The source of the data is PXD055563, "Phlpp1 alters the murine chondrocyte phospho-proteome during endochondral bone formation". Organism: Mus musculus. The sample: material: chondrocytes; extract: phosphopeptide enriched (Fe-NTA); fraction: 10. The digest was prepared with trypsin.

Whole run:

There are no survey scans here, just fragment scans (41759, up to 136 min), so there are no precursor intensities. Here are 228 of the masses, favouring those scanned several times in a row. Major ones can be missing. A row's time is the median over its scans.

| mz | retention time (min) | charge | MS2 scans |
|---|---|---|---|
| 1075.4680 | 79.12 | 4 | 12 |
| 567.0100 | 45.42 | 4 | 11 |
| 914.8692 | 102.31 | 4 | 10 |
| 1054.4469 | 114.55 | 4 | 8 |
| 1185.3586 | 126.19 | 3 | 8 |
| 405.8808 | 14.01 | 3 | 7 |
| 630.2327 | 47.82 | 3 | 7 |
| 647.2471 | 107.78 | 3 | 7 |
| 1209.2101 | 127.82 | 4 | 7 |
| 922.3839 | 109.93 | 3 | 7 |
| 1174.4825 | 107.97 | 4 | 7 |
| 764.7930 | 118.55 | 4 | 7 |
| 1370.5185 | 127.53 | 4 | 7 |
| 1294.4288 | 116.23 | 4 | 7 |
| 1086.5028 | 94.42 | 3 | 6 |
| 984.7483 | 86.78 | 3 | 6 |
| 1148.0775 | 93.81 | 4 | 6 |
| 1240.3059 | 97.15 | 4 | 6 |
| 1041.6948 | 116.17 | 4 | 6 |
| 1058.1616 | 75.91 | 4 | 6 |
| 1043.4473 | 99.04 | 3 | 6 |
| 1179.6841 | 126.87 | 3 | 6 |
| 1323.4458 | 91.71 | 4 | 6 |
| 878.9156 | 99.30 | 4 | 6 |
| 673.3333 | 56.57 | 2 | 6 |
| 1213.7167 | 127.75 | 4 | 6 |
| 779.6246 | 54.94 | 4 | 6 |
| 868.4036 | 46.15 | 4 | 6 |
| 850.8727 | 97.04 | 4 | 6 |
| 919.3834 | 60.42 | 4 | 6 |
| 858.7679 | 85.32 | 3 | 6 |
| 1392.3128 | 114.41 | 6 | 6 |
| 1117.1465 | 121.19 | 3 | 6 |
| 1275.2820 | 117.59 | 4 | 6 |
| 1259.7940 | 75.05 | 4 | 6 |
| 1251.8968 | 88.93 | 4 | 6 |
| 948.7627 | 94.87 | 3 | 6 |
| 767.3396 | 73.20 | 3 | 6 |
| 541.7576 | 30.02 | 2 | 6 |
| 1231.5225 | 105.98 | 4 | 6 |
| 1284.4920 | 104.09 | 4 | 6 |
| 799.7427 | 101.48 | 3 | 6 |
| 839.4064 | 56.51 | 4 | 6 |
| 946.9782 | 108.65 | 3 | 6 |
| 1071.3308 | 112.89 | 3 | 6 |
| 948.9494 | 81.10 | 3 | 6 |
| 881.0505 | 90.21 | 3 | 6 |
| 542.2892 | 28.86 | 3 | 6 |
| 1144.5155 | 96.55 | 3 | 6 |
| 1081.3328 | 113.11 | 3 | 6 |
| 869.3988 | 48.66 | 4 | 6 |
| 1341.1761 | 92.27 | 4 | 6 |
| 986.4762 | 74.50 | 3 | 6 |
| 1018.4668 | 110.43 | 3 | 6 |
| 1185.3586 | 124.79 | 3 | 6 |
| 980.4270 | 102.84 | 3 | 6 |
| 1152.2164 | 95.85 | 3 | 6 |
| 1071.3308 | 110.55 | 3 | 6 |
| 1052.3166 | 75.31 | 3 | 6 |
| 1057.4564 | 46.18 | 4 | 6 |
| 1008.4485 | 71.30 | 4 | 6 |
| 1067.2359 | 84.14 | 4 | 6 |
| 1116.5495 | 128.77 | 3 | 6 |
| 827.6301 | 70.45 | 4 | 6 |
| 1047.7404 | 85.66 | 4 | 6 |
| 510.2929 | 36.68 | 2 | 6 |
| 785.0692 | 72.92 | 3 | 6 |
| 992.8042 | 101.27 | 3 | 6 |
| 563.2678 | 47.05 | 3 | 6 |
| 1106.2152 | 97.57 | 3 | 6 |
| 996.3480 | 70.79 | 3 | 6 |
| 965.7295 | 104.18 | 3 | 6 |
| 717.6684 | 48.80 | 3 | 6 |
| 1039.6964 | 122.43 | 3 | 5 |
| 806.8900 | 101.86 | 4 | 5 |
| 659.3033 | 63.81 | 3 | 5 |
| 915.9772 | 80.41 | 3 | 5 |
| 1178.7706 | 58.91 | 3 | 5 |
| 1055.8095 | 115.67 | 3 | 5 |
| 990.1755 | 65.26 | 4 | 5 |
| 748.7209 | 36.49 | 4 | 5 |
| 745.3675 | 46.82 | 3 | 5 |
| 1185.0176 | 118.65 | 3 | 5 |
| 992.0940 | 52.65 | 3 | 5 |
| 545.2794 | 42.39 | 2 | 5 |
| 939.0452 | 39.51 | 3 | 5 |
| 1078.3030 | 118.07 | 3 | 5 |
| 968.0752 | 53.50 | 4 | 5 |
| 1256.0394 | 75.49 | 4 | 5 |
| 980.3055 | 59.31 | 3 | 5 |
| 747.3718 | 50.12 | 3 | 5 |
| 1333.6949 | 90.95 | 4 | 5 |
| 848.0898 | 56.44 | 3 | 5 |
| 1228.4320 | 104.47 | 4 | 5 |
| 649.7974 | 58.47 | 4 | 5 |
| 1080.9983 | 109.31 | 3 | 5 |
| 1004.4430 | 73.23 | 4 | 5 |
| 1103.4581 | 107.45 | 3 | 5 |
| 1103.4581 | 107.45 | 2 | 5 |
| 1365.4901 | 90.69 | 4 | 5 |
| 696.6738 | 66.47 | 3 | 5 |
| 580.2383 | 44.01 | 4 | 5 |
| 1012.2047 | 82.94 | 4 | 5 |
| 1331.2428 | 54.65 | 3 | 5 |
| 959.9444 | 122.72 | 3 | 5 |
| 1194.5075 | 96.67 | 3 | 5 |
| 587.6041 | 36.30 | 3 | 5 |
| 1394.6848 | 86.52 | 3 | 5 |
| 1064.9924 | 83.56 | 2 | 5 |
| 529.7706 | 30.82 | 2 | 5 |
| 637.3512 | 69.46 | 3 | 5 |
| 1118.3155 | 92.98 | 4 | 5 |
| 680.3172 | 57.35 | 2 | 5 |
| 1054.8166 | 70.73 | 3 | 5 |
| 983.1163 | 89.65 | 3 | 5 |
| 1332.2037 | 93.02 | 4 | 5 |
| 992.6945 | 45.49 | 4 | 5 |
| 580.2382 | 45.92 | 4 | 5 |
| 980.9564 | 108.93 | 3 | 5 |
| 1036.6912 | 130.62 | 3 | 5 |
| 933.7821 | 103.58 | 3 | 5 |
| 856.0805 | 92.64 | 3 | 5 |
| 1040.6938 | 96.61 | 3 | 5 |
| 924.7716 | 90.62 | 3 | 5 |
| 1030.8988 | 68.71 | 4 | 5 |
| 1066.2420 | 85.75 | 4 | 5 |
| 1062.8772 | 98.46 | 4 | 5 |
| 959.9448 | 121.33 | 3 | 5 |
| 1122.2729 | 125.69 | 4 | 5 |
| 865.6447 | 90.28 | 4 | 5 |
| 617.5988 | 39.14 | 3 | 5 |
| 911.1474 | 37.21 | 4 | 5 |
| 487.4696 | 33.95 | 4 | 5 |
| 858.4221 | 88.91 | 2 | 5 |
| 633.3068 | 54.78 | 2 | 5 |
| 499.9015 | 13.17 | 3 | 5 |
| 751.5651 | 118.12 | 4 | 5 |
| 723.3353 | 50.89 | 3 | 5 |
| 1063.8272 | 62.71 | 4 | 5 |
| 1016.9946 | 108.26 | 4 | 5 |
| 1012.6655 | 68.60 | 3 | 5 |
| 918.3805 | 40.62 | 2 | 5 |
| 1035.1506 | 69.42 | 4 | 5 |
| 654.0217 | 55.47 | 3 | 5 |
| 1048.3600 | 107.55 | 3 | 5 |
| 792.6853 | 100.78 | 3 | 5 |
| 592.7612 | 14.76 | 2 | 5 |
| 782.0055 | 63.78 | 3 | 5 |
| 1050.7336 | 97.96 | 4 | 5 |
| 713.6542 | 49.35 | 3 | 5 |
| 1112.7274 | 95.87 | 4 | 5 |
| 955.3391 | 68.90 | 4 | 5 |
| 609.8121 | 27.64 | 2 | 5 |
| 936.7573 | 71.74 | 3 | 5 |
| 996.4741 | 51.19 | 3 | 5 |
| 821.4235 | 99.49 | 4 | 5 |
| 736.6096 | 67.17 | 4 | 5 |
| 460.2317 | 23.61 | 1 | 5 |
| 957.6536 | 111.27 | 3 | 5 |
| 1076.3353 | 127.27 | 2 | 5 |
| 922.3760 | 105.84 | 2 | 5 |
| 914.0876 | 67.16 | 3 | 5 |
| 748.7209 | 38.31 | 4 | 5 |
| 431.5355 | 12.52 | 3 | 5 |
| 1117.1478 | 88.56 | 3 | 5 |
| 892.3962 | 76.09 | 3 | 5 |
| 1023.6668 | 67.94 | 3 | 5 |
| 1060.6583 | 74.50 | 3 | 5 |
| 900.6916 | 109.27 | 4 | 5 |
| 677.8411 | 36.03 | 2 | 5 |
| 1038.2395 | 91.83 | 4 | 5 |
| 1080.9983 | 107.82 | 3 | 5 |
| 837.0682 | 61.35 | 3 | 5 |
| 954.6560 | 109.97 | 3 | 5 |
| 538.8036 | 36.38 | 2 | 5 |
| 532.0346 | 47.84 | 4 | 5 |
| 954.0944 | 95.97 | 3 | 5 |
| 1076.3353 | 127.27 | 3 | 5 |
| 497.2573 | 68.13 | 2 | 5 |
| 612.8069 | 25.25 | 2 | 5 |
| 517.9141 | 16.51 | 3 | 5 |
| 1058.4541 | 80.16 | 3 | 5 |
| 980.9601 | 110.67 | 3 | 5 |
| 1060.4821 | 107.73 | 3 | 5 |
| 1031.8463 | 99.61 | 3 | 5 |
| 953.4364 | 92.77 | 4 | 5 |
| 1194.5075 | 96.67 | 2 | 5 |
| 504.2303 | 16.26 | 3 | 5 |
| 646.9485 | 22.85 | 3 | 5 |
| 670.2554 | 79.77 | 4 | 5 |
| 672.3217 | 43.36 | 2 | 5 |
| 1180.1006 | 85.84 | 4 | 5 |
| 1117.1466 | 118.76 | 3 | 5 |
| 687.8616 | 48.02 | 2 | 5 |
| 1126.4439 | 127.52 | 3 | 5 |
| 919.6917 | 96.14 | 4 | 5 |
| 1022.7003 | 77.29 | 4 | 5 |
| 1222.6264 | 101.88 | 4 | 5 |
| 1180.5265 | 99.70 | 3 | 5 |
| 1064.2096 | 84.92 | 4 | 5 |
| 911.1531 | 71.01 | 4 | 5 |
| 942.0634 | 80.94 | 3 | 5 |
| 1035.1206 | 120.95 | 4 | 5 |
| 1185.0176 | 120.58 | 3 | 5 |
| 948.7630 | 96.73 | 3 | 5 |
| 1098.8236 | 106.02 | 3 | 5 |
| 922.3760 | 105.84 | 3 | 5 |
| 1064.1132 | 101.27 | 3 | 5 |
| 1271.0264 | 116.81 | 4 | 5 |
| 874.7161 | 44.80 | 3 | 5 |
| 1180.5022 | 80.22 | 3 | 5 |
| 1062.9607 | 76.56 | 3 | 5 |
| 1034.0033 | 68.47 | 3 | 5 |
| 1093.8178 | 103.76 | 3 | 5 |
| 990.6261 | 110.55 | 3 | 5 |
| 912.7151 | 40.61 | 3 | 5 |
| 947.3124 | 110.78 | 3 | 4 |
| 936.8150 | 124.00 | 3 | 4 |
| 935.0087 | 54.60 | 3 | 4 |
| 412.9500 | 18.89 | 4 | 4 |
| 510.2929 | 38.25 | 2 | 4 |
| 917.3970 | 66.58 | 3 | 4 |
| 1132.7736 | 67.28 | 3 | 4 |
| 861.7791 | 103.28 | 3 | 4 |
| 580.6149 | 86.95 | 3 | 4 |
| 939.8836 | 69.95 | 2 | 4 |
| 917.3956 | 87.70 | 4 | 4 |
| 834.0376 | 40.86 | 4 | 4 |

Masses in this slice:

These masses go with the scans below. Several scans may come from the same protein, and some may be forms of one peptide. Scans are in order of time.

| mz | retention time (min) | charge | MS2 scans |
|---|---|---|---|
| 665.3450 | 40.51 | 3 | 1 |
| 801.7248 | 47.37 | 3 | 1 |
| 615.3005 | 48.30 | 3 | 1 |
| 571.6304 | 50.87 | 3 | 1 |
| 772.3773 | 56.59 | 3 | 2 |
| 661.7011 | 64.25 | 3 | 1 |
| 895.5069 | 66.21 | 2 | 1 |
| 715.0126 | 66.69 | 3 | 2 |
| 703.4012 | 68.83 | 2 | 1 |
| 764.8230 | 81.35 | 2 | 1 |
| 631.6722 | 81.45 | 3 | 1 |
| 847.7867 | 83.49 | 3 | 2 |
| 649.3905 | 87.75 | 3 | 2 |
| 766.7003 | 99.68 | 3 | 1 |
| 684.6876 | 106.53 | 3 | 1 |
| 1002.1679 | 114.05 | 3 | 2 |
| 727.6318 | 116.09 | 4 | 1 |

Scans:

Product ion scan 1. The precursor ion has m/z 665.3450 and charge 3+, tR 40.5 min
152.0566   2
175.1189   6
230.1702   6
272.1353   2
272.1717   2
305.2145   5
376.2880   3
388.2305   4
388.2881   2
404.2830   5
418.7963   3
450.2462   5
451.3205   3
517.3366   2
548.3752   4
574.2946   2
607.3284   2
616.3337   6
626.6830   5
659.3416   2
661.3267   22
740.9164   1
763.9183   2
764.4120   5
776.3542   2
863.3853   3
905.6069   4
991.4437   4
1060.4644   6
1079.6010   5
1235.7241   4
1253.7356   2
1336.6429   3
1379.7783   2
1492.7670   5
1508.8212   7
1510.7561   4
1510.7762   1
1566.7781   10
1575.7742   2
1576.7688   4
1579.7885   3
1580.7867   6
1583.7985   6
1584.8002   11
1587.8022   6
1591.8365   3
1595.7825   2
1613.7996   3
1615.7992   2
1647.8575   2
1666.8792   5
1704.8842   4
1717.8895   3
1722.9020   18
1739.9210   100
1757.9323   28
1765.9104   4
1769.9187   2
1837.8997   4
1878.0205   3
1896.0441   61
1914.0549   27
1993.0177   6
Best hit: (+304.21)-VK(+304.21)S(+79.97)QSDSGEVNR [99%]
From: Lysine-specific demethylase 5A (Kdm5a, Q3UXZ9)
Interpreted peaks: y(6)+ (661.3267), b(9)-H3PO4+ (1508.8212), y(1)+ (175.1189), y(10)-H3PO4+ (1060.4644), y(11)-H3PO4+ (1492.7670), cleaved tag (305.2145), b(1)+ (404.2830), y(3)+ (388.2305), b(6)-H3PO4+ (1235.7241), y(9)+ (991.4437), b(3)-H3PO4+ (905.6069), y(8)+ (863.3853), b(2)++ (418.7963), a(1)+ (376.2880), y(2)-NH3+ (272.1353), y(5)+ (574.2946), y(7)+ (776.3542), precursor-H2O+++ (659.3416), b(4)-H3PO4++ (517.3366), b(8)-H3PO4+ (1379.7783)

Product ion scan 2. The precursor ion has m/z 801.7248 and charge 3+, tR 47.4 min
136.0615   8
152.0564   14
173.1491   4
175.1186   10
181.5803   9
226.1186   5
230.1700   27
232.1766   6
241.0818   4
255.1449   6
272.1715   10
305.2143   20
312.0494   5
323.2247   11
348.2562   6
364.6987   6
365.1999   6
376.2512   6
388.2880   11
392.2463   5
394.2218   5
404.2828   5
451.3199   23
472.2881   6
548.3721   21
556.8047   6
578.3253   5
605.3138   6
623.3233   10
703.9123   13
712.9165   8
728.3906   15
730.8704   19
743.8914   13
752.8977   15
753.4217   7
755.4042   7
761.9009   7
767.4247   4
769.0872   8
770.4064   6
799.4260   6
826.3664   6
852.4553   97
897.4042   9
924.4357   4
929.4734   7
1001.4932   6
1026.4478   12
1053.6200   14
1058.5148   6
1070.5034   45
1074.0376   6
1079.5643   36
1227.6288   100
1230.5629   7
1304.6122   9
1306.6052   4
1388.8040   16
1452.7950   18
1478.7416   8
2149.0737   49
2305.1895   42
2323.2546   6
Best hit: unknown

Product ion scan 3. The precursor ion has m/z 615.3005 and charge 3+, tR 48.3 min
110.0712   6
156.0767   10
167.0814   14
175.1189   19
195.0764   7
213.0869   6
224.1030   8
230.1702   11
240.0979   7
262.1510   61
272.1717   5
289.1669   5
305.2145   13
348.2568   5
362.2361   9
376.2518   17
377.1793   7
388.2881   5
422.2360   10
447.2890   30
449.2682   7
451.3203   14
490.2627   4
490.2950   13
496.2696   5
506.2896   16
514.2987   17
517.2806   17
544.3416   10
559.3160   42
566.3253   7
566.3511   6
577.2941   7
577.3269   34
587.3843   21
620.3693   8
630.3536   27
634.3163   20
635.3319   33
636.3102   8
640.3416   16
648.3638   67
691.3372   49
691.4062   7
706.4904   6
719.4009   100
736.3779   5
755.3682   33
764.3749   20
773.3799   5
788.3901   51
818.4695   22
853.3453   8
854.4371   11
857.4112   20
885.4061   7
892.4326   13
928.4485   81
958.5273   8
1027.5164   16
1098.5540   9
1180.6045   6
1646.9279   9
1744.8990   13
Best hit: (+304.21)-GQSAAVAS(+79.97)PGGSIDSR [99%]
From: Filamin-A (Flna, Q8BTM8)
Interpreted peaks: b(5)+ (719.4009), y(10)-H3PO4+ (928.4485), b(4)+ (648.3638), y(2)+ (262.1510), y(8)+ (788.3901), y(7)+ (691.3372), b(3)-H2O+ (559.3160), b(3)+ (577.3269), b(4)-H2O+ (630.3536), b(6)+ (818.4695), y(9)-H3PO4+ (857.4112), y(6)+ (634.3163), y(1)+ (175.1189), y(11)-H3PO4+ (1027.5164), cleaved tag (305.2145), b(2)+ (490.2950), b(1)+ (362.2361), y(12)-H3PO4+ (1098.5540), b(8)-H3PO4+ (958.5273), a(4)+ (620.3693), a(5)+ (691.4062), y(5)+ (577.2941), y(3)+ (377.1793), y(4)+ (490.2627)

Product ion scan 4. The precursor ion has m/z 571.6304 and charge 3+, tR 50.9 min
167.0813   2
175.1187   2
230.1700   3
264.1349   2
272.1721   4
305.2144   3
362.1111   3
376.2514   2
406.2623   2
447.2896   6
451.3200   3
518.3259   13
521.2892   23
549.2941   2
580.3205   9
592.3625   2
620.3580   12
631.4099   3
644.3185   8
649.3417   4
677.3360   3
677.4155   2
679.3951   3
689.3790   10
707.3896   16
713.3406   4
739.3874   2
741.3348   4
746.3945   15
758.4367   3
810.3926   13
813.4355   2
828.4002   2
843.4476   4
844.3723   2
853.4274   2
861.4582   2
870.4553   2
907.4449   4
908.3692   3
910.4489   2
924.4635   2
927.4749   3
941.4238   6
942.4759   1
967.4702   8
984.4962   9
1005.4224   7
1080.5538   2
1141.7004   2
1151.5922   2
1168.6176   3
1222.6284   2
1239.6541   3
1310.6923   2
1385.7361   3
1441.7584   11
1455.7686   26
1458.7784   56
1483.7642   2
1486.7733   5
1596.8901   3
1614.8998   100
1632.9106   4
Best hit: (+304.21)-AAALGGGGGGLRES(+79.97)R [90%]
From: Potassium voltage-gated channel subfamily KQT member 5 (Kcnq5, Q9JK45)
Interpreted peaks: b(3)+ (518.3259), y(11)-H3PO4+ (984.4962), b(2)+ (447.2896), y(10)-H3PO4+ (927.4749), y(14)-H3PO4+ (1239.6541), y(13)-H3PO4+ (1168.6176), b(4)+ (631.4099), cleaved tag (305.2144), b(1)+ (376.2514), y(1)+ (175.1187), y(8)-H3PO4+ (813.4355), y(9)-H3PO4+ (870.4553), y(12)-H3PO4++ (549.2941)

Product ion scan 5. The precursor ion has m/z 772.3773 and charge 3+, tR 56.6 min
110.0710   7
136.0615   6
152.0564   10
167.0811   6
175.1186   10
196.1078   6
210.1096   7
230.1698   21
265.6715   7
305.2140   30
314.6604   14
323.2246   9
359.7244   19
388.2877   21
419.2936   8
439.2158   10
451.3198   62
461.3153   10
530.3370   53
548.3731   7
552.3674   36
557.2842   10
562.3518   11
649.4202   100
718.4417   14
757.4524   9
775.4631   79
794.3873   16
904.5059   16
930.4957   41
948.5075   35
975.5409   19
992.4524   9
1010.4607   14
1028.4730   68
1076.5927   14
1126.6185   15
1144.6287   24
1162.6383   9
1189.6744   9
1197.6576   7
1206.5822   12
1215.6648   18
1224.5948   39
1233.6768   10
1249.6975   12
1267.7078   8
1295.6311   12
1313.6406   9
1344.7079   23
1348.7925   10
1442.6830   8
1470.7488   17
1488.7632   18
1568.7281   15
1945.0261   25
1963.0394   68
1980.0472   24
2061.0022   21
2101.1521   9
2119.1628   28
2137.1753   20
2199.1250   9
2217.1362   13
Best hit: (+304.21)-RS(+79.97)PSTDITAEGS(+79.97)PTK(+304.21) [99%]
From: Potassium voltage-gated channel subfamily KQT member 5 (Kcnq5, Q9JK45)
Interpreted peaks: y(3)+ (649.4202), y(5)-H3PO4+ (775.4631), b(6)+ (1028.4730), y(1)+ (451.3198), b(2)-H3PO4+ (530.3370), b(6)-H3PO4+ (930.4957), b(8)-H2O+ (1224.5948), y(2)+ (552.3674), cleaved tag (305.2140), b(8)-H3PO4+ (1144.6287), b(10)-H3PO4+ (1344.7079), y(4)-H3PO4++ (359.7244), y(7)-H3PO4+ (975.5409), b(9)-H3PO4+ (1215.6648), b(4)-H2O+ (794.3873), y(6)-H3PO4+ (904.5059), b(12)-H3PO4+ (1568.7281), y(8)-H3PO4+ (1076.5927), b(2)++ (314.6604), b(6)-H2O+ (1010.4607), y(4)-H3PO4+ (718.4417), b(9)-H2O+ (1295.6311), b(1)+ (461.3153), y(9)-H3PO4+ (1189.6744), b(9)+ (1313.6406), b(10)+ (1442.6830), b(2)-H3PO4++ (265.6715)

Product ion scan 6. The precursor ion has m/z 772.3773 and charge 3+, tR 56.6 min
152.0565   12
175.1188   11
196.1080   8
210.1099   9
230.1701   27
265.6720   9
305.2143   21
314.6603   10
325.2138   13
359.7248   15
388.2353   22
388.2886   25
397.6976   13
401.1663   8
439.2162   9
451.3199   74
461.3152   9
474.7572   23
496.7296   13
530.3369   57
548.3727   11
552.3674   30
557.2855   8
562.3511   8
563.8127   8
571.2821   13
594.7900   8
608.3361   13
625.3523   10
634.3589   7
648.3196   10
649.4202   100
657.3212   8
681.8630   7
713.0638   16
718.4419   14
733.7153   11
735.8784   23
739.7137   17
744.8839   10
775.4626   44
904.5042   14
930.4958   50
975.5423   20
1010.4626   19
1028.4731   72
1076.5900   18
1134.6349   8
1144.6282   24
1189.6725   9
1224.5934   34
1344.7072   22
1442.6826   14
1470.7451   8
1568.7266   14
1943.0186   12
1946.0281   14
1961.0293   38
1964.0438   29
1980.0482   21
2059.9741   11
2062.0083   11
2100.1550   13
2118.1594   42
The same precursor as scan 5 and at about the same time. The peaks in common include scan 5's b(1)+, b(2)++, b(6)+, b(10)+, y(1)+, y(2)+ and y(3)+.
Best hit: (+304.21)-RS(+79.97)PSTDITAEGS(+79.97)PTK(+304.21) [99%]
From: Potassium voltage-gated channel subfamily KQT member 5 (Kcnq5, Q9JK45)
Interpreted peaks: y(3)+ (649.4202), y(1)+ (451.3199), b(6)+ (1028.4731), b(2)-H3PO4+ (530.3369), b(6)-H3PO4+ (930.4958), y(5)-H3PO4+ (775.4626), b(8)-H2O+ (1224.5934), y(2)+ (552.3674), b(8)-H3PO4+ (1144.6282), b(10)-H3PO4+ (1344.7072), y(5)-H3PO4++ (388.2353), cleaved tag (305.2143), y(7)-H3PO4+ (975.5423), b(6)-H2O+ (1010.4626), y(8)-H3PO4+ (1076.5900), precursor-H3PO4+++ (739.7137), y(4)-H3PO4++ (359.7248), y(6)-H3PO4+ (904.5042), b(12)-H3PO4+ (1568.7266), y(4)-H3PO4+ (718.4419), b(10)+ (1442.6826), y(3)++ (325.2138), b(4)-H2O++ (397.6976), b(7)++ (571.2821), b(9)-H3PO4++ (608.3361), b(2)++ (314.6603), b(9)-H2O++ (648.3196), y(9)-H3PO4+ (1189.6725), b(1)+ (461.3152), b(2)-H3PO4++ (265.6720), int. PSTD (401.1663), b(9)++ (657.3212)

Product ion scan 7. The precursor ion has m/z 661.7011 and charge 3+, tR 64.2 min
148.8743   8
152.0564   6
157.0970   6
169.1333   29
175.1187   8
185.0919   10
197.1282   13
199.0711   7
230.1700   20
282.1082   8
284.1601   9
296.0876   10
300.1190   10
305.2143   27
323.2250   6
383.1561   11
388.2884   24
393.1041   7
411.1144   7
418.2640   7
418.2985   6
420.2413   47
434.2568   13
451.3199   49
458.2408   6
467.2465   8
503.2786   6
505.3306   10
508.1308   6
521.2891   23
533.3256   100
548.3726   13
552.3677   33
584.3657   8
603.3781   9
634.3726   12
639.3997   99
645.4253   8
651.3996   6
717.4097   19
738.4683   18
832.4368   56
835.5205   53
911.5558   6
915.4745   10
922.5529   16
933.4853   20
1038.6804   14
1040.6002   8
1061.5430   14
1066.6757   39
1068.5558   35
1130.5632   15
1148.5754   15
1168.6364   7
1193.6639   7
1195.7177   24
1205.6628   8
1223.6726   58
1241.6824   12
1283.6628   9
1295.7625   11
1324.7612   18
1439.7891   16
Best hit: (+304.21)-DIPSDTQSPVSTK(+304.21) [99%]
From: Myb-binding protein 1A (Mybbp1a, Q7TPV4)
Interpreted peaks: b(2)+ (533.3256), y(3)+ (639.3997), b(5)+ (832.4368), y(5)+ (835.5205), y(1)+ (451.3199), b(1)+ (420.2413), y(2)+ (552.3677), int. PV-CO (169.1333), cleaved tag (305.2143), b(6)+ (933.4853), b(4)+ (717.4097), y(4)+ (738.4683), y(6)+ (922.5529), b(8)-H2O+ (1130.5632), b(8)+ (1148.5754), b(7)+ (1061.5430), int. PV (197.1282), b(6)-H2O+ (915.4745), a(2)+ (505.3306), int. PSD (300.1190), int. PS (185.0919), int. SPV (284.1601), int. PSD-H2O (282.1082), y(5)++ (418.2640), int. PS-CO (157.0970)

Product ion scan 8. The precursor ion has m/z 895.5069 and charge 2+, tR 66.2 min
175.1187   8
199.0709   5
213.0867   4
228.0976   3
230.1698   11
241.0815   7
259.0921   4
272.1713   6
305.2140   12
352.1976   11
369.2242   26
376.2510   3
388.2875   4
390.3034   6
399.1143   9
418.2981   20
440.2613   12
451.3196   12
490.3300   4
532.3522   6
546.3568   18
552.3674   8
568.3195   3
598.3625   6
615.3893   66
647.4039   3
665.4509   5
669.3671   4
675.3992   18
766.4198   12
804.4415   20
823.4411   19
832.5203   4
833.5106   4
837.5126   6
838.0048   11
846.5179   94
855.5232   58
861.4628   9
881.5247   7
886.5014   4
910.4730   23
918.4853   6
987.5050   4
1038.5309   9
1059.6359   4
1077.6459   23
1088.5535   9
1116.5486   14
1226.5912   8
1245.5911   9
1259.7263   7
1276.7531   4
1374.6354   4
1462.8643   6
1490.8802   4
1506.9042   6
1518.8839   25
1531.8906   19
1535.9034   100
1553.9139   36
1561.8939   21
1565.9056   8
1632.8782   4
Best hit: (+304.21)-ART(+79.97)PVSELTK(+304.21) [99%]
From: NEDD4-binding protein 1 (N4bp1, Q6A037)
Interpreted peaks: precursor-H3PO4++ (846.5179), b(3)-H3PO4+ (615.3893), y(7)+ (1077.6459), y(1)+ (451.3196), cleaved tag (305.2140), y(2)+ (552.3674), y(5)+ (881.5247), b(2)+ (532.3522), y(3)+ (665.4509), precursor-H2O++ (886.5014), y(7)-H2O+ (1059.6359), b(1)+ (376.2510)

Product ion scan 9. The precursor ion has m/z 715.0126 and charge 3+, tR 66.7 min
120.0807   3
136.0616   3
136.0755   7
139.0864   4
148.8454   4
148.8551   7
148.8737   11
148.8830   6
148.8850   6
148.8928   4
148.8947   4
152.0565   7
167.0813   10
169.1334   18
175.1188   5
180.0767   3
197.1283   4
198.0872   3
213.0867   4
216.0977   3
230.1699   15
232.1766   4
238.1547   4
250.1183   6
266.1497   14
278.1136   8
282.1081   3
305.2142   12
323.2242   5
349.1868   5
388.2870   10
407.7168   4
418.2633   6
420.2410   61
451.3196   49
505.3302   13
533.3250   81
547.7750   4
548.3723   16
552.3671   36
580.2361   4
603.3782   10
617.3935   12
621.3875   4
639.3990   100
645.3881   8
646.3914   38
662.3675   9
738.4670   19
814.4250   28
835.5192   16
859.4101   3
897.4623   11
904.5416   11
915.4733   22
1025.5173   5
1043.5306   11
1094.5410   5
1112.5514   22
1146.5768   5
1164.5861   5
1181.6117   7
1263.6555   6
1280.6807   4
Compared with scan 7, this peptide measures about 159.93 Da heavier. The peaks in common include that scan's b(1)+, b(2)+, y(1)+, y(2)+, y(3)+, y(4)+, y(5)+ and y(5)++.
Best hit: (+304.21)-DIPS(+79.97)DTQS(+79.97)PVSTK(+304.21) [95%]
From: Myb-binding protein 1A (Mybbp1a, Q7TPV4)
Interpreted peaks: y(3)+ (639.3990), b(2)+ (533.3250), b(1)+ (420.2410), y(1)+ (451.3196), y(2)+ (552.3671), b(5)-H3PO4+ (814.4250), b(6)-H3PO4+ (915.4733), y(4)+ (738.4670), int. PV-CO (169.1334), y(5)+ (835.5192), a(2)+ (505.3302), cleaved tag (305.2142), y(6)-H3PO4+ (904.5416), b(7)-H3PO4+ (1043.5306), y(5)++ (418.2633), int. PV (197.1283), y(3)-H2O+ (621.3875)

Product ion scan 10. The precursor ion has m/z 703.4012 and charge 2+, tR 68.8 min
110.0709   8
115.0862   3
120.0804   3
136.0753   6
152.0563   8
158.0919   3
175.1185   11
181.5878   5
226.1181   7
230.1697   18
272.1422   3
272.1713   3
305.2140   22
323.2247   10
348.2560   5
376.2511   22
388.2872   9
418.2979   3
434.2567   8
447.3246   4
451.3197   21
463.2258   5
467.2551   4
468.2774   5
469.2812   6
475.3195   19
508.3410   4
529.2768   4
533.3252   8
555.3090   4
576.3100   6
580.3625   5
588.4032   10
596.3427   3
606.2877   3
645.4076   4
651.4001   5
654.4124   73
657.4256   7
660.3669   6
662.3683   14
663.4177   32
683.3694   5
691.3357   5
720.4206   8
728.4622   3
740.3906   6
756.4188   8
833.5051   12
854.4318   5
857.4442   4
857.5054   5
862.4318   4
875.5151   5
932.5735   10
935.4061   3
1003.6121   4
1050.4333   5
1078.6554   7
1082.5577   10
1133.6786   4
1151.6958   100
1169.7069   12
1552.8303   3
Best hit: (+304.21)-AVLS(+79.97)AEK(+304.21) [99%]
From: Serpin H1 (Serpinh1, P19324) (or a close relative)
Interpreted peaks: precursor-H3PO4++ (654.4124), b(1)+ (376.2511), cleaved tag (305.2140), y(1)+ (451.3197), b(2)+ (475.3195), y(5)-H3PO4+ (833.5051), b(3)+ (588.4032), y(6)-H3PO4+ (932.5735), y(4)-H3PO4+ (720.4206), b(4)-H3PO4+ (657.4256), y(2)+ (580.3625), a(1)+ (348.2560), y(3)+ (651.4001), b(6)-H3PO4+ (857.5054), a(2)+ (447.3246), b(5)-H3PO4+ (728.4622)

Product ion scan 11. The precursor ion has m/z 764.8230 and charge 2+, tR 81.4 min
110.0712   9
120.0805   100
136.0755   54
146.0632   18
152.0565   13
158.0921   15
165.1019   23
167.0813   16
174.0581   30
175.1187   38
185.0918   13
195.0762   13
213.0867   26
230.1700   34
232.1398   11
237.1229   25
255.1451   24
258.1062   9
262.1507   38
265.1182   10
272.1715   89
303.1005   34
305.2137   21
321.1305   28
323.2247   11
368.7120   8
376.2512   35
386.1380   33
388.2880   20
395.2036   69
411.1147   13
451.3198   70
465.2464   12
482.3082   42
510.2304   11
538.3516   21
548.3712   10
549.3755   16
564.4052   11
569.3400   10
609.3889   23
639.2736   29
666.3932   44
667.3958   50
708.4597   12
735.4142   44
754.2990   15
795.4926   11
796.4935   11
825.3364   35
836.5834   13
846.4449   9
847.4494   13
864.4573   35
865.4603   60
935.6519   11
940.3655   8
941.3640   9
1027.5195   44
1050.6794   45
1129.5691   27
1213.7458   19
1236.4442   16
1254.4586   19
Best hit: (+42.01)-METYES(+79.97)PSPLPR [99%]
From: Microprocessor complex subunit DGCR8 (Dgcr8, Q9EQM6)
Interpreted peaks: y(2)+ (272.1715), immonium Y (136.0755), y(9)-H3PO4+ (1027.5195), y(6)+ (666.3932), y(7)-H3PO4+ (735.4142), y(4)+ (482.3082), y(1)+ (175.1187), y(8)-H3PO4+ (864.4573), b(2)+ (303.1005), b(3)-H2O+ (386.1380), b(1)+ (174.0581), y(2)-NH3+ (255.1451), a(1)+ (146.0632), y(1)-NH3+ (158.0921), y(5)+ (569.3400)

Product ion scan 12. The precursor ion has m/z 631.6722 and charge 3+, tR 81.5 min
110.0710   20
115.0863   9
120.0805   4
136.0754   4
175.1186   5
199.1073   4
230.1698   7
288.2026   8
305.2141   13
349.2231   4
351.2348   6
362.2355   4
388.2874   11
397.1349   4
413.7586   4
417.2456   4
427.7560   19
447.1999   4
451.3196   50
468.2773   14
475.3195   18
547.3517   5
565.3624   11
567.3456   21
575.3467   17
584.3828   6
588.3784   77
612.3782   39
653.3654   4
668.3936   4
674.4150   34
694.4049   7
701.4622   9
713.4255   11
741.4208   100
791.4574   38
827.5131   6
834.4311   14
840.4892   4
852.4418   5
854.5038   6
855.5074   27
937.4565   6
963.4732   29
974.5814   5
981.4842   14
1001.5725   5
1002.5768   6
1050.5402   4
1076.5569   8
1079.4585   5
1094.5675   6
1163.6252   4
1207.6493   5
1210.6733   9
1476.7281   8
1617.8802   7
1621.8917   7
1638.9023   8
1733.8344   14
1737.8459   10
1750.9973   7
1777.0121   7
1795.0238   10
Best hit: (+304.21)-YVTS(+79.97)DELLHK(+304.21) [95%]
From: Prickle-like protein 2 (Prickle2, Q80Y24)
Interpreted peaks: y(2)+ (588.3784), y(1)+ (451.3196), b(2)+ (567.3456), immonium H (110.0710), b(1)+ (468.2773), b(6)-H3PO4+ (981.4842), cleaved tag (305.2141), y(3)+ (701.4622), y(3)++ (351.2348), b(7)-H3PO4+ (1094.5675), b(6)+ (1079.4585), b(5)-H3PO4+ (852.4418), b(8)-H3PO4+ (1207.6493), immonium Y (136.0754), b(3)+ (668.3936)
Further peaks fit a co-eluting peptide: (+304.21)-GIHELFVPENK(+304.21) (3+, m/z 631.04): b(2)+ (475.3195), y(2)+ (565.3624), b(3)+ (612.3782), y(3)+ (694.4049), b(4)+ (741.4208), y(4)+ (791.4574), b(5)+ (854.5038), b(6)+ (1001.5725)

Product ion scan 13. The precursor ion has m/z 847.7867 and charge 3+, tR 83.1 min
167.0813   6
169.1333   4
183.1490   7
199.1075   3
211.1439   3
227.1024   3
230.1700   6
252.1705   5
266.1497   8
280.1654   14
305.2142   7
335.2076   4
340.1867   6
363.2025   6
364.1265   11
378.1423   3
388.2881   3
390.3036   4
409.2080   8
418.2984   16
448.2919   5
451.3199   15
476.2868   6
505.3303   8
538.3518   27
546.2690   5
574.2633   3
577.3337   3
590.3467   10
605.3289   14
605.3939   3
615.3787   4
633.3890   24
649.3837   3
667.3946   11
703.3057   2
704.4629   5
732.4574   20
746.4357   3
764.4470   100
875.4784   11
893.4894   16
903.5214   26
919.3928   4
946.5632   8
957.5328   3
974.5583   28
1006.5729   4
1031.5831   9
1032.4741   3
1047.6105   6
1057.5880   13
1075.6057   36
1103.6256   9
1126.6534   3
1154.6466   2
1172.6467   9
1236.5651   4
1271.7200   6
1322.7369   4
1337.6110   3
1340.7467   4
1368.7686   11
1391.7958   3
Best hit: (+304.21)-LSQVNGATPVS(+79.97)PIEPESK(+304.21) [99%]
From: Myb-binding protein 1A (Mybbp1a, Q7TPV4)
Interpreted peaks: y(4)+ (764.4470), b(8)+ (1075.6057), b(7)+ (974.5583), y(2)+ (538.3518), b(6)+ (903.5214), b(3)+ (633.3890), b(4)+ (732.4574), y(5)+ (893.4894), b(1)+ (418.2984), y(1)+ (451.3199), b(8)-H2O+ (1057.5880), y(5)-H2O+ (875.4784), y(10)-H3PO4+ (1368.7686), y(3)+ (667.3946), int. PVS(+79.97) (364.1265), y(7)+ (1103.6256), a(7)+ (946.5632), b(2)+ (505.3303), cleaved tag (305.2142), int. PI-CO (183.1490), b(10)+ (1271.7200), a(8)+ (1047.6105), int. PIE (340.1867), a(4)+ (704.4629), b(3)-H2O+ (615.3787), y(6)+ (1006.5729), a(1)+ (390.3036), b(11)-H3PO4+ (1340.7467), y(3)-H2O+ (649.3837), int. PI (211.1439), int. TP (199.1075), b(7)-NH3+ (957.5328), int. PVS(+79.97)PI (574.2633), y(4)-H2O+ (746.4357), int. EP (227.1024), a(3)+ (605.3939), int. S(+79.97)PI (378.1423), int. PVS(+79.97)PIE (703.3057), b(9)-H2O+ (1154.6466)

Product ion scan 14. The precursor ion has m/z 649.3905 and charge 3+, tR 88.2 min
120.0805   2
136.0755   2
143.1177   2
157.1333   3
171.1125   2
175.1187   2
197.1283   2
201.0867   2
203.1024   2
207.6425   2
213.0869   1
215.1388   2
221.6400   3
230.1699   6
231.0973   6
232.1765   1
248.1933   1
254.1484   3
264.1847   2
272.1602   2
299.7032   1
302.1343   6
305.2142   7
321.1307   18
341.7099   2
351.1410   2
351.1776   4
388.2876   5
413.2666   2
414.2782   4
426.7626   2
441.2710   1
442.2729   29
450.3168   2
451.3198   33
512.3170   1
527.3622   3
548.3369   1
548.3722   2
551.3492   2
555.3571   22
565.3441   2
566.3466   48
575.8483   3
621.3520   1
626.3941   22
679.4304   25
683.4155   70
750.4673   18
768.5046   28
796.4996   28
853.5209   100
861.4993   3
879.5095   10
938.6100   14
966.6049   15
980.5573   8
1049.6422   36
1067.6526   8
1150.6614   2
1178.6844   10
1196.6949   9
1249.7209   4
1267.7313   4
Best hit: (+304.21)-HLAGLGLTEAIDK(+304.21) [99%]
From: Serpin H1 (Serpinh1, P19324)
Interpreted peaks: b(6)+ (853.5209), b(4)+ (683.4155), y(2)+ (566.3466), b(8)-H2O+ (1049.6422), y(1)+ (451.3198), b(1)+ (442.2729), a(5)+ (768.5046), b(5)+ (796.4996), y(3)+ (679.4304), b(2)+ (555.3571), b(3)+ (626.3941), y(4)+ (750.4673), b(7)+ (966.6049), a(7)+ (938.6100), b(9)-H2O+ (1178.6844), y(5)+ (879.5095), b(9)+ (1196.6949), y(6)+ (980.5573), b(8)+ (1067.6526), cleaved tag (305.2142), int. TE (231.0973), int. TEA (302.1343), b(10)-H2O+ (1249.7209), a(1)+ (414.2782), b(10)+ (1267.7313), y(5)-H2O+ (861.4993), b(1)++ (221.6400), int. GLT-H2O (254.1484), a(2)+ (527.3622), int. TE-CO (203.1024), int. GL-CO (143.1177), y(8)+ (1150.6614), int. GL (171.1125), int. LT-H2O (197.1283), int. EA (201.0867), int. LT (215.1388), int. GLT (272.1602), y(2)-H2O+ (548.3369), int. TE-H2O (213.0869)

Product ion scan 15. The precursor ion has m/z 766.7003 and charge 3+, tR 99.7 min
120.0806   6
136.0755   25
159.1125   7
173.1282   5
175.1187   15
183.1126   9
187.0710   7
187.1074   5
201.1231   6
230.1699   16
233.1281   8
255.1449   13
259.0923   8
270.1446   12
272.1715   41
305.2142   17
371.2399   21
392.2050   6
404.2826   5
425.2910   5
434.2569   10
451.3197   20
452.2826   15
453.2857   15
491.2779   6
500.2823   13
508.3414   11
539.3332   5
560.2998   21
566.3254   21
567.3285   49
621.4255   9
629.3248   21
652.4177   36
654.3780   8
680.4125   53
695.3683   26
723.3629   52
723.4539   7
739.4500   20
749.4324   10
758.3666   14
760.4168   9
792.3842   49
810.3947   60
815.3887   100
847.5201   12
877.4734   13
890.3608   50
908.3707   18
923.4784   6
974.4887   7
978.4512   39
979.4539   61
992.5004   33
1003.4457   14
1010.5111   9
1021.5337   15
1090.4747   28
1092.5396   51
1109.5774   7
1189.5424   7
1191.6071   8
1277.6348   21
Best hit: (+304.21)-EGS(+79.97)YSISVLYGEEEVPR [99%]
From: Filamin-A (Flna, Q8BTM8)
Interpreted peaks: y(7)+ (815.3887), b(5)-H3PO4+ (810.3947), b(4)-H3PO4+ (723.3629), b(5)-H2O+ (890.3608), y(2)+ (272.1715), y(8)+ (978.4512), b(7)-H2O+ (1090.4747), immonium Y (136.0755), b(3)-H3PO4+ (560.2998), y(5)+ (629.3248), y(3)+ (371.2399), y(11)+ (1277.6348), b(5)+ (908.3707), cleaved tag (305.2142), y(1)+ (175.1187), y(6)+ (758.3666), b(6)-H2O+ (1003.4457), y(2)-NH3+ (255.1449), y(4)+ (500.2823), b(1)+ (434.2569), int. SI-H2O (183.1126), b(7)-H3PO4+ (1010.5111), int. EE (259.0923), b(8)-H2O+ (1189.5424), int. SV-CO (159.1125), b(8)-H3PO4+ (1109.5774), int. GE (187.0710), b(2)+ (491.2779), b(6)-H3PO4+ (923.4784), int. SI (201.1231), int. SI-CO (173.1282), int. SV (187.1074)

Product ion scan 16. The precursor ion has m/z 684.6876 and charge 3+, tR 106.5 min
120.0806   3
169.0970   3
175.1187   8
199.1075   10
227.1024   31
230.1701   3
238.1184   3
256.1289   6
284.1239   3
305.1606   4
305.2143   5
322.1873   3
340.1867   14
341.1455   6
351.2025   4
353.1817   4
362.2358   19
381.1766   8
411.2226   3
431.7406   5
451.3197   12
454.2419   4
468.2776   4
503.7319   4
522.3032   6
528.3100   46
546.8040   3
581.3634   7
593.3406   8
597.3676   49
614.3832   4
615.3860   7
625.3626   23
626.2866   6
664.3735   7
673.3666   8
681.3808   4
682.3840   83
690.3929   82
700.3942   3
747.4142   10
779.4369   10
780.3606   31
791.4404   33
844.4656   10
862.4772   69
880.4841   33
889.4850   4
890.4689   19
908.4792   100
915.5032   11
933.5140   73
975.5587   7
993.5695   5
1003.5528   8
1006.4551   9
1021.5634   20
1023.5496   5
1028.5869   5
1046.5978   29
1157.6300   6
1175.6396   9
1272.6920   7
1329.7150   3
Best hit: (+304.21)-GPS(+79.97)PGPELAATPASIFR [99%]
From: GAS2-like protein 1 (Gas2l1, Q8JZP9)
Interpreted peaks: b(7)-H3PO4+ (908.4792), b(5)-H3PO4+ (682.3840), y(6)+ (690.3929), y(9)+ (933.5140), y(8)+ (862.4772), b(3)-H3PO4+ (528.3100), y(7)+ (791.4404), b(5)+ (780.3606), int. PE (227.1024), y(10)+ (1046.5978), b(4)-H3PO4+ (625.3626), b(8)-H3PO4+ (1021.5634), b(1)+ (362.2358), int. PEL (340.1867), y(9)-H2O+ (915.5032), int. TP (199.1075), y(8)-H2O+ (844.4656), b(6)-H3PO4+ (779.4369), y(11)+ (1175.6396), b(7)+ (1006.4551), y(1)+ (175.1187), int. PGPE (381.1766), y(6)-NH3+ (673.3666), y(5)+ (593.3406), y(12)+ (1272.6920), y(11)-H2O+ (1157.6300), b(3)+ (626.2866), y(4)+ (522.3032), int. PAS (256.1289), y(10)-H2O+ (1028.5869), y(8)++ (431.7406), cleaved tag (305.2143), y(2)-NH3+ (305.1606), int. PAS-H2O (238.1184), y(2)+ (322.1873), y(13)+ (1329.7150), immonium F (120.0806), int. PA (169.0970), int. PELA (411.2226), int. GPE (284.1239)

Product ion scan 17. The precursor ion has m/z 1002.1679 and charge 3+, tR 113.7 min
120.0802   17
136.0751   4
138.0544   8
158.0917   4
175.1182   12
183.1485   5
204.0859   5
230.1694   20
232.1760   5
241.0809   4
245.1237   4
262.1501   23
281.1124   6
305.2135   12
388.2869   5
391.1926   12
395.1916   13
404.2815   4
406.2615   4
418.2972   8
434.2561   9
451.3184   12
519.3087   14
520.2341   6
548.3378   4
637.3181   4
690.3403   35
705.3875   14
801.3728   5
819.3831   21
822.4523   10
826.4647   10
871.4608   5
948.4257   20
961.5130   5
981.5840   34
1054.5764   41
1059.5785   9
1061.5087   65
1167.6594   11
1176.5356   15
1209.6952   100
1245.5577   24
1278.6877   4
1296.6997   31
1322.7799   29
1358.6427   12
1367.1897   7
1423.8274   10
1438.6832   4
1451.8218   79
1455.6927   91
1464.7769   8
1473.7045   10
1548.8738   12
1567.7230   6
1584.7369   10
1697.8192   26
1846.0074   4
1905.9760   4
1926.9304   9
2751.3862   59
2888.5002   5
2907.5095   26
Best hit: (+304.21)-EK(+304.21)DLDLEPLS(+79.97)DLEEGLEESR [99%]
From: Lysine-specific demethylase 5A (Kdm5a, Q3UXZ9)
Interpreted peaks: b(5)+ (1209.6952), y(13)-H3PO4+ (1455.6927), b(7)+ (1451.8218), y(9)+ (1061.5087), y(6)+ (690.3403), b(3)+ (981.5840), b(6)+ (1322.7799), y(15)-H3PO4+ (1697.8192), y(11)-H3PO4+ (1245.5577), y(2)+ (262.1501), y(7)+ (819.3831), y(8)+ (948.4257), y(10)+ (1176.5356), b(8)+ (1548.8738), y(1)+ (175.1182), y(3)+ (391.1926), cleaved tag (305.2135), y(12)-H3PO4+ (1358.6427), y(14)-H3PO4+ (1584.7369), a(7)+ (1423.8274), b(1)+ (434.2561), y(4)+ (520.2341), y(7)-H2O+ (801.3728), y(1)-NH3+ (158.0917), y(2)-NH3+ (245.1237), b(11)-H3PO4+ (1846.0074), a(1)+ (406.2615), int. K(+304.21)D (548.3378)

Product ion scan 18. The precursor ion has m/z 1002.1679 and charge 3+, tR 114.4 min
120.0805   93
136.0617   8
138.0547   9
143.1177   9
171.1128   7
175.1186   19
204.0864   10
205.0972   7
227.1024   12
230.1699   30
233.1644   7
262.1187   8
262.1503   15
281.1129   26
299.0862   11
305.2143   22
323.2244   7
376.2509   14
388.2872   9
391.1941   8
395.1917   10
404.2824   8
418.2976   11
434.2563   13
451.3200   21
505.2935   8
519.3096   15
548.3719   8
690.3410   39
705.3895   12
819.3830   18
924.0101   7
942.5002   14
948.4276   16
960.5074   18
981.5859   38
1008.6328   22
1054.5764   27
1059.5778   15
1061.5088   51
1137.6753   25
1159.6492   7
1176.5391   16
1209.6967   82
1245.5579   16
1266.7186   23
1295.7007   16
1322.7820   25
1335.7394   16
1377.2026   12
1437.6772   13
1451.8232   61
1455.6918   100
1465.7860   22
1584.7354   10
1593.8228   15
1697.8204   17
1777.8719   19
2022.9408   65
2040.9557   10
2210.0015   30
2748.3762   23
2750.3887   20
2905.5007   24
The same precursor as scan 17. The peaks in common include scan 17's y(1)+, y(2)+, y(3)+, y(6)+, y(7)+, y(8)+, y(9)+ and y(10)+.
Best hit: (+304.21)-EK(+304.21)DLDLEPLS(+79.97)DLEEGLEESR [99%]
From: Lysine-specific demethylase 5A (Kdm5a, Q3UXZ9)
Interpreted peaks: y(13)-H3PO4+ (1455.6918), b(5)+ (1209.6967), b(7)+ (1451.8232), y(9)+ (1061.5088), y(6)+ (690.3410), b(3)+ (981.5859), b(6)+ (1322.7820), cleaved tag (305.2143), y(1)+ (175.1186), y(7)+ (819.3830), y(15)-H3PO4+ (1697.8204), y(11)-H3PO4+ (1245.5579), y(10)+ (1176.5391), y(8)+ (948.4276), y(2)+ (262.1503), b(1)+ (434.2563), int. EP (227.1024), y(14)-H3PO4+ (1584.7354), y(18)-H3PO4+ (2040.9557), int. GL-CO (143.1177), y(3)+ (391.1941), int. GL (171.1128)

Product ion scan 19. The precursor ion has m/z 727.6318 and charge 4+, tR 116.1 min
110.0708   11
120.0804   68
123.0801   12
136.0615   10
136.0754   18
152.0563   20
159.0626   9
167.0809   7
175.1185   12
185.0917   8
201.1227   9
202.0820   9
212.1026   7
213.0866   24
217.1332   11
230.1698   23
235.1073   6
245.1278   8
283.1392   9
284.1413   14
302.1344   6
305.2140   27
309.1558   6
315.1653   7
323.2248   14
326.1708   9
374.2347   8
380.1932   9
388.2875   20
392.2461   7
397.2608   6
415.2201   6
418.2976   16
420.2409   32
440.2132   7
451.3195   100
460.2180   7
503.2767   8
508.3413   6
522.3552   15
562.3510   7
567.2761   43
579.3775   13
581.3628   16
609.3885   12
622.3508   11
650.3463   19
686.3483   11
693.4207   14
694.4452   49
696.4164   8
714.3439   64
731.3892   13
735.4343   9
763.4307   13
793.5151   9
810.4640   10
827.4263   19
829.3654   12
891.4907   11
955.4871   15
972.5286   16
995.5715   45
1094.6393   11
Best hit: (+304.21)-DM(+15.99)FLQPDLNSLVDFSTANQK(+304.21) [90%]
From: Myb-binding protein 1A (Mybbp1a, Q7TPV4)
Interpreted peaks: y(1)+ (451.3195), immonium F (120.0804), b(3)+ (714.3439), b(2)+ (567.2761), b(1)+ (420.2409), cleaved tag (305.2140), b(3)-CH4SO+ (650.3463), b(4)+ (827.4263), b(5)+ (955.4871), y(3)+ (693.4207), y(2)+ (579.3775), b(4)-CH4SO+ (763.4307), a(3)+ (686.3483), b(5)-CH4SO+ (891.4907), int. PDL (326.1708), b(2)-CH4SO+ (503.2767), int. LNS (315.1653), y(2)-NH3+ (562.3510), int. PDLN (440.2132), a(1)+ (392.2461), int. SLVD (415.2201)

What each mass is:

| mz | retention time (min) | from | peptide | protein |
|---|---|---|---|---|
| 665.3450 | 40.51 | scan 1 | (+304.21)-VK(+304.21)S(+79.97)QSDSGEVNR | Kdm5a |
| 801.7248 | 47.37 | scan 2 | no label | - |
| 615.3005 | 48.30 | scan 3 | (+304.21)-GQSAAVAS(+79.97)PGGSIDSR | Flna |
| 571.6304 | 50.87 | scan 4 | (+304.21)-AAALGGGGGGLRES(+79.97)R | Kcnq5 |
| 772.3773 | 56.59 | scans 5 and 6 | (+304.21)-RS(+79.97)PSTDITAEGS(+79.97)PTK(+304.21) | Kcnq5 |
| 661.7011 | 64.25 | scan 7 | (+304.21)-DIPSDTQSPVSTK(+304.21) | Mybbp1a |
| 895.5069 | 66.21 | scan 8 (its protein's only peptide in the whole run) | (+304.21)-ART(+79.97)PVSELTK(+304.21) | N4bp1 (rests on one peptide) |
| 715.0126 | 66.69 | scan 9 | (+304.21)-DIPS(+79.97)DTQS(+79.97)PVSTK(+304.21) | Mybbp1a |
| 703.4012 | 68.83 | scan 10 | (+304.21)-AVLS(+79.97)AEK(+304.21) | Serpinh1 (or a close relative) |
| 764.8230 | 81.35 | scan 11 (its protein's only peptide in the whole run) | (+42.01)-METYES(+79.97)PSPLPR | Dgcr8 (rests on one peptide) |
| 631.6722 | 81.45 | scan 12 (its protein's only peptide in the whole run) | (+304.21)-YVTS(+79.97)DELLHK(+304.21) | Prickle2 (rests on one peptide) |
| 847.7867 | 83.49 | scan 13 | (+304.21)-LSQVNGATPVS(+79.97)PIEPESK(+304.21) | Mybbp1a |
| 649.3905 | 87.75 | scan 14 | (+304.21)-HLAGLGLTEAIDK(+304.21) | Serpinh1 |
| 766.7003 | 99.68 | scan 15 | (+304.21)-EGS(+79.97)YSISVLYGEEEVPR | Flna |
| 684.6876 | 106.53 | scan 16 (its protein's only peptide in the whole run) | (+304.21)-GPS(+79.97)PGPELAATPASIFR | Gas2l1 (rests on one peptide) |
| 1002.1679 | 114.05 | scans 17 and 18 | (+304.21)-EK(+304.21)DLDLEPLS(+79.97)DLEEGLEESR | Kdm5a |
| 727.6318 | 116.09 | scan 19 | (+304.21)-DM(+15.99)FLQPDLNSLVDFSTANQK(+304.21) | Mybbp1a |

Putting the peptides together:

- Scans 1, 17 and 18: 2 peptides of Lysine-specific demethylase 5A (Kdm5a, Q3UXZ9). These scans cover residues 221-232 and 1102-1121 of its 1690 residues.
- Scans 3 and 15: 2 peptides of Filamin-A (Flna, Q8BTM8). These scans cover residues 9-24 and 1516-1532 of its 2647 residues.
- Scans 4, 5 and 6: 2 peptides of Potassium voltage-gated channel subfamily KQT member 5 (Kcnq5, Q9JK45). These scans cover residues 66-80 and 447-461 of its 933 residues.
- Scans 7, 9, 13 and 19: 3 peptides of Myb-binding protein 1A (Mybbp1a, Q7TPV4). These scans cover residues 410-429, 1157-1169 and 1270-1287 of its 1344 residues.
- Scans 10 and 14: 2 peptides of Serpin H1 (Serpinh1, P19324). These scans cover residues 94-100 and 319-331 of its 417 residues. 1 of the peptides could also come from a close relative.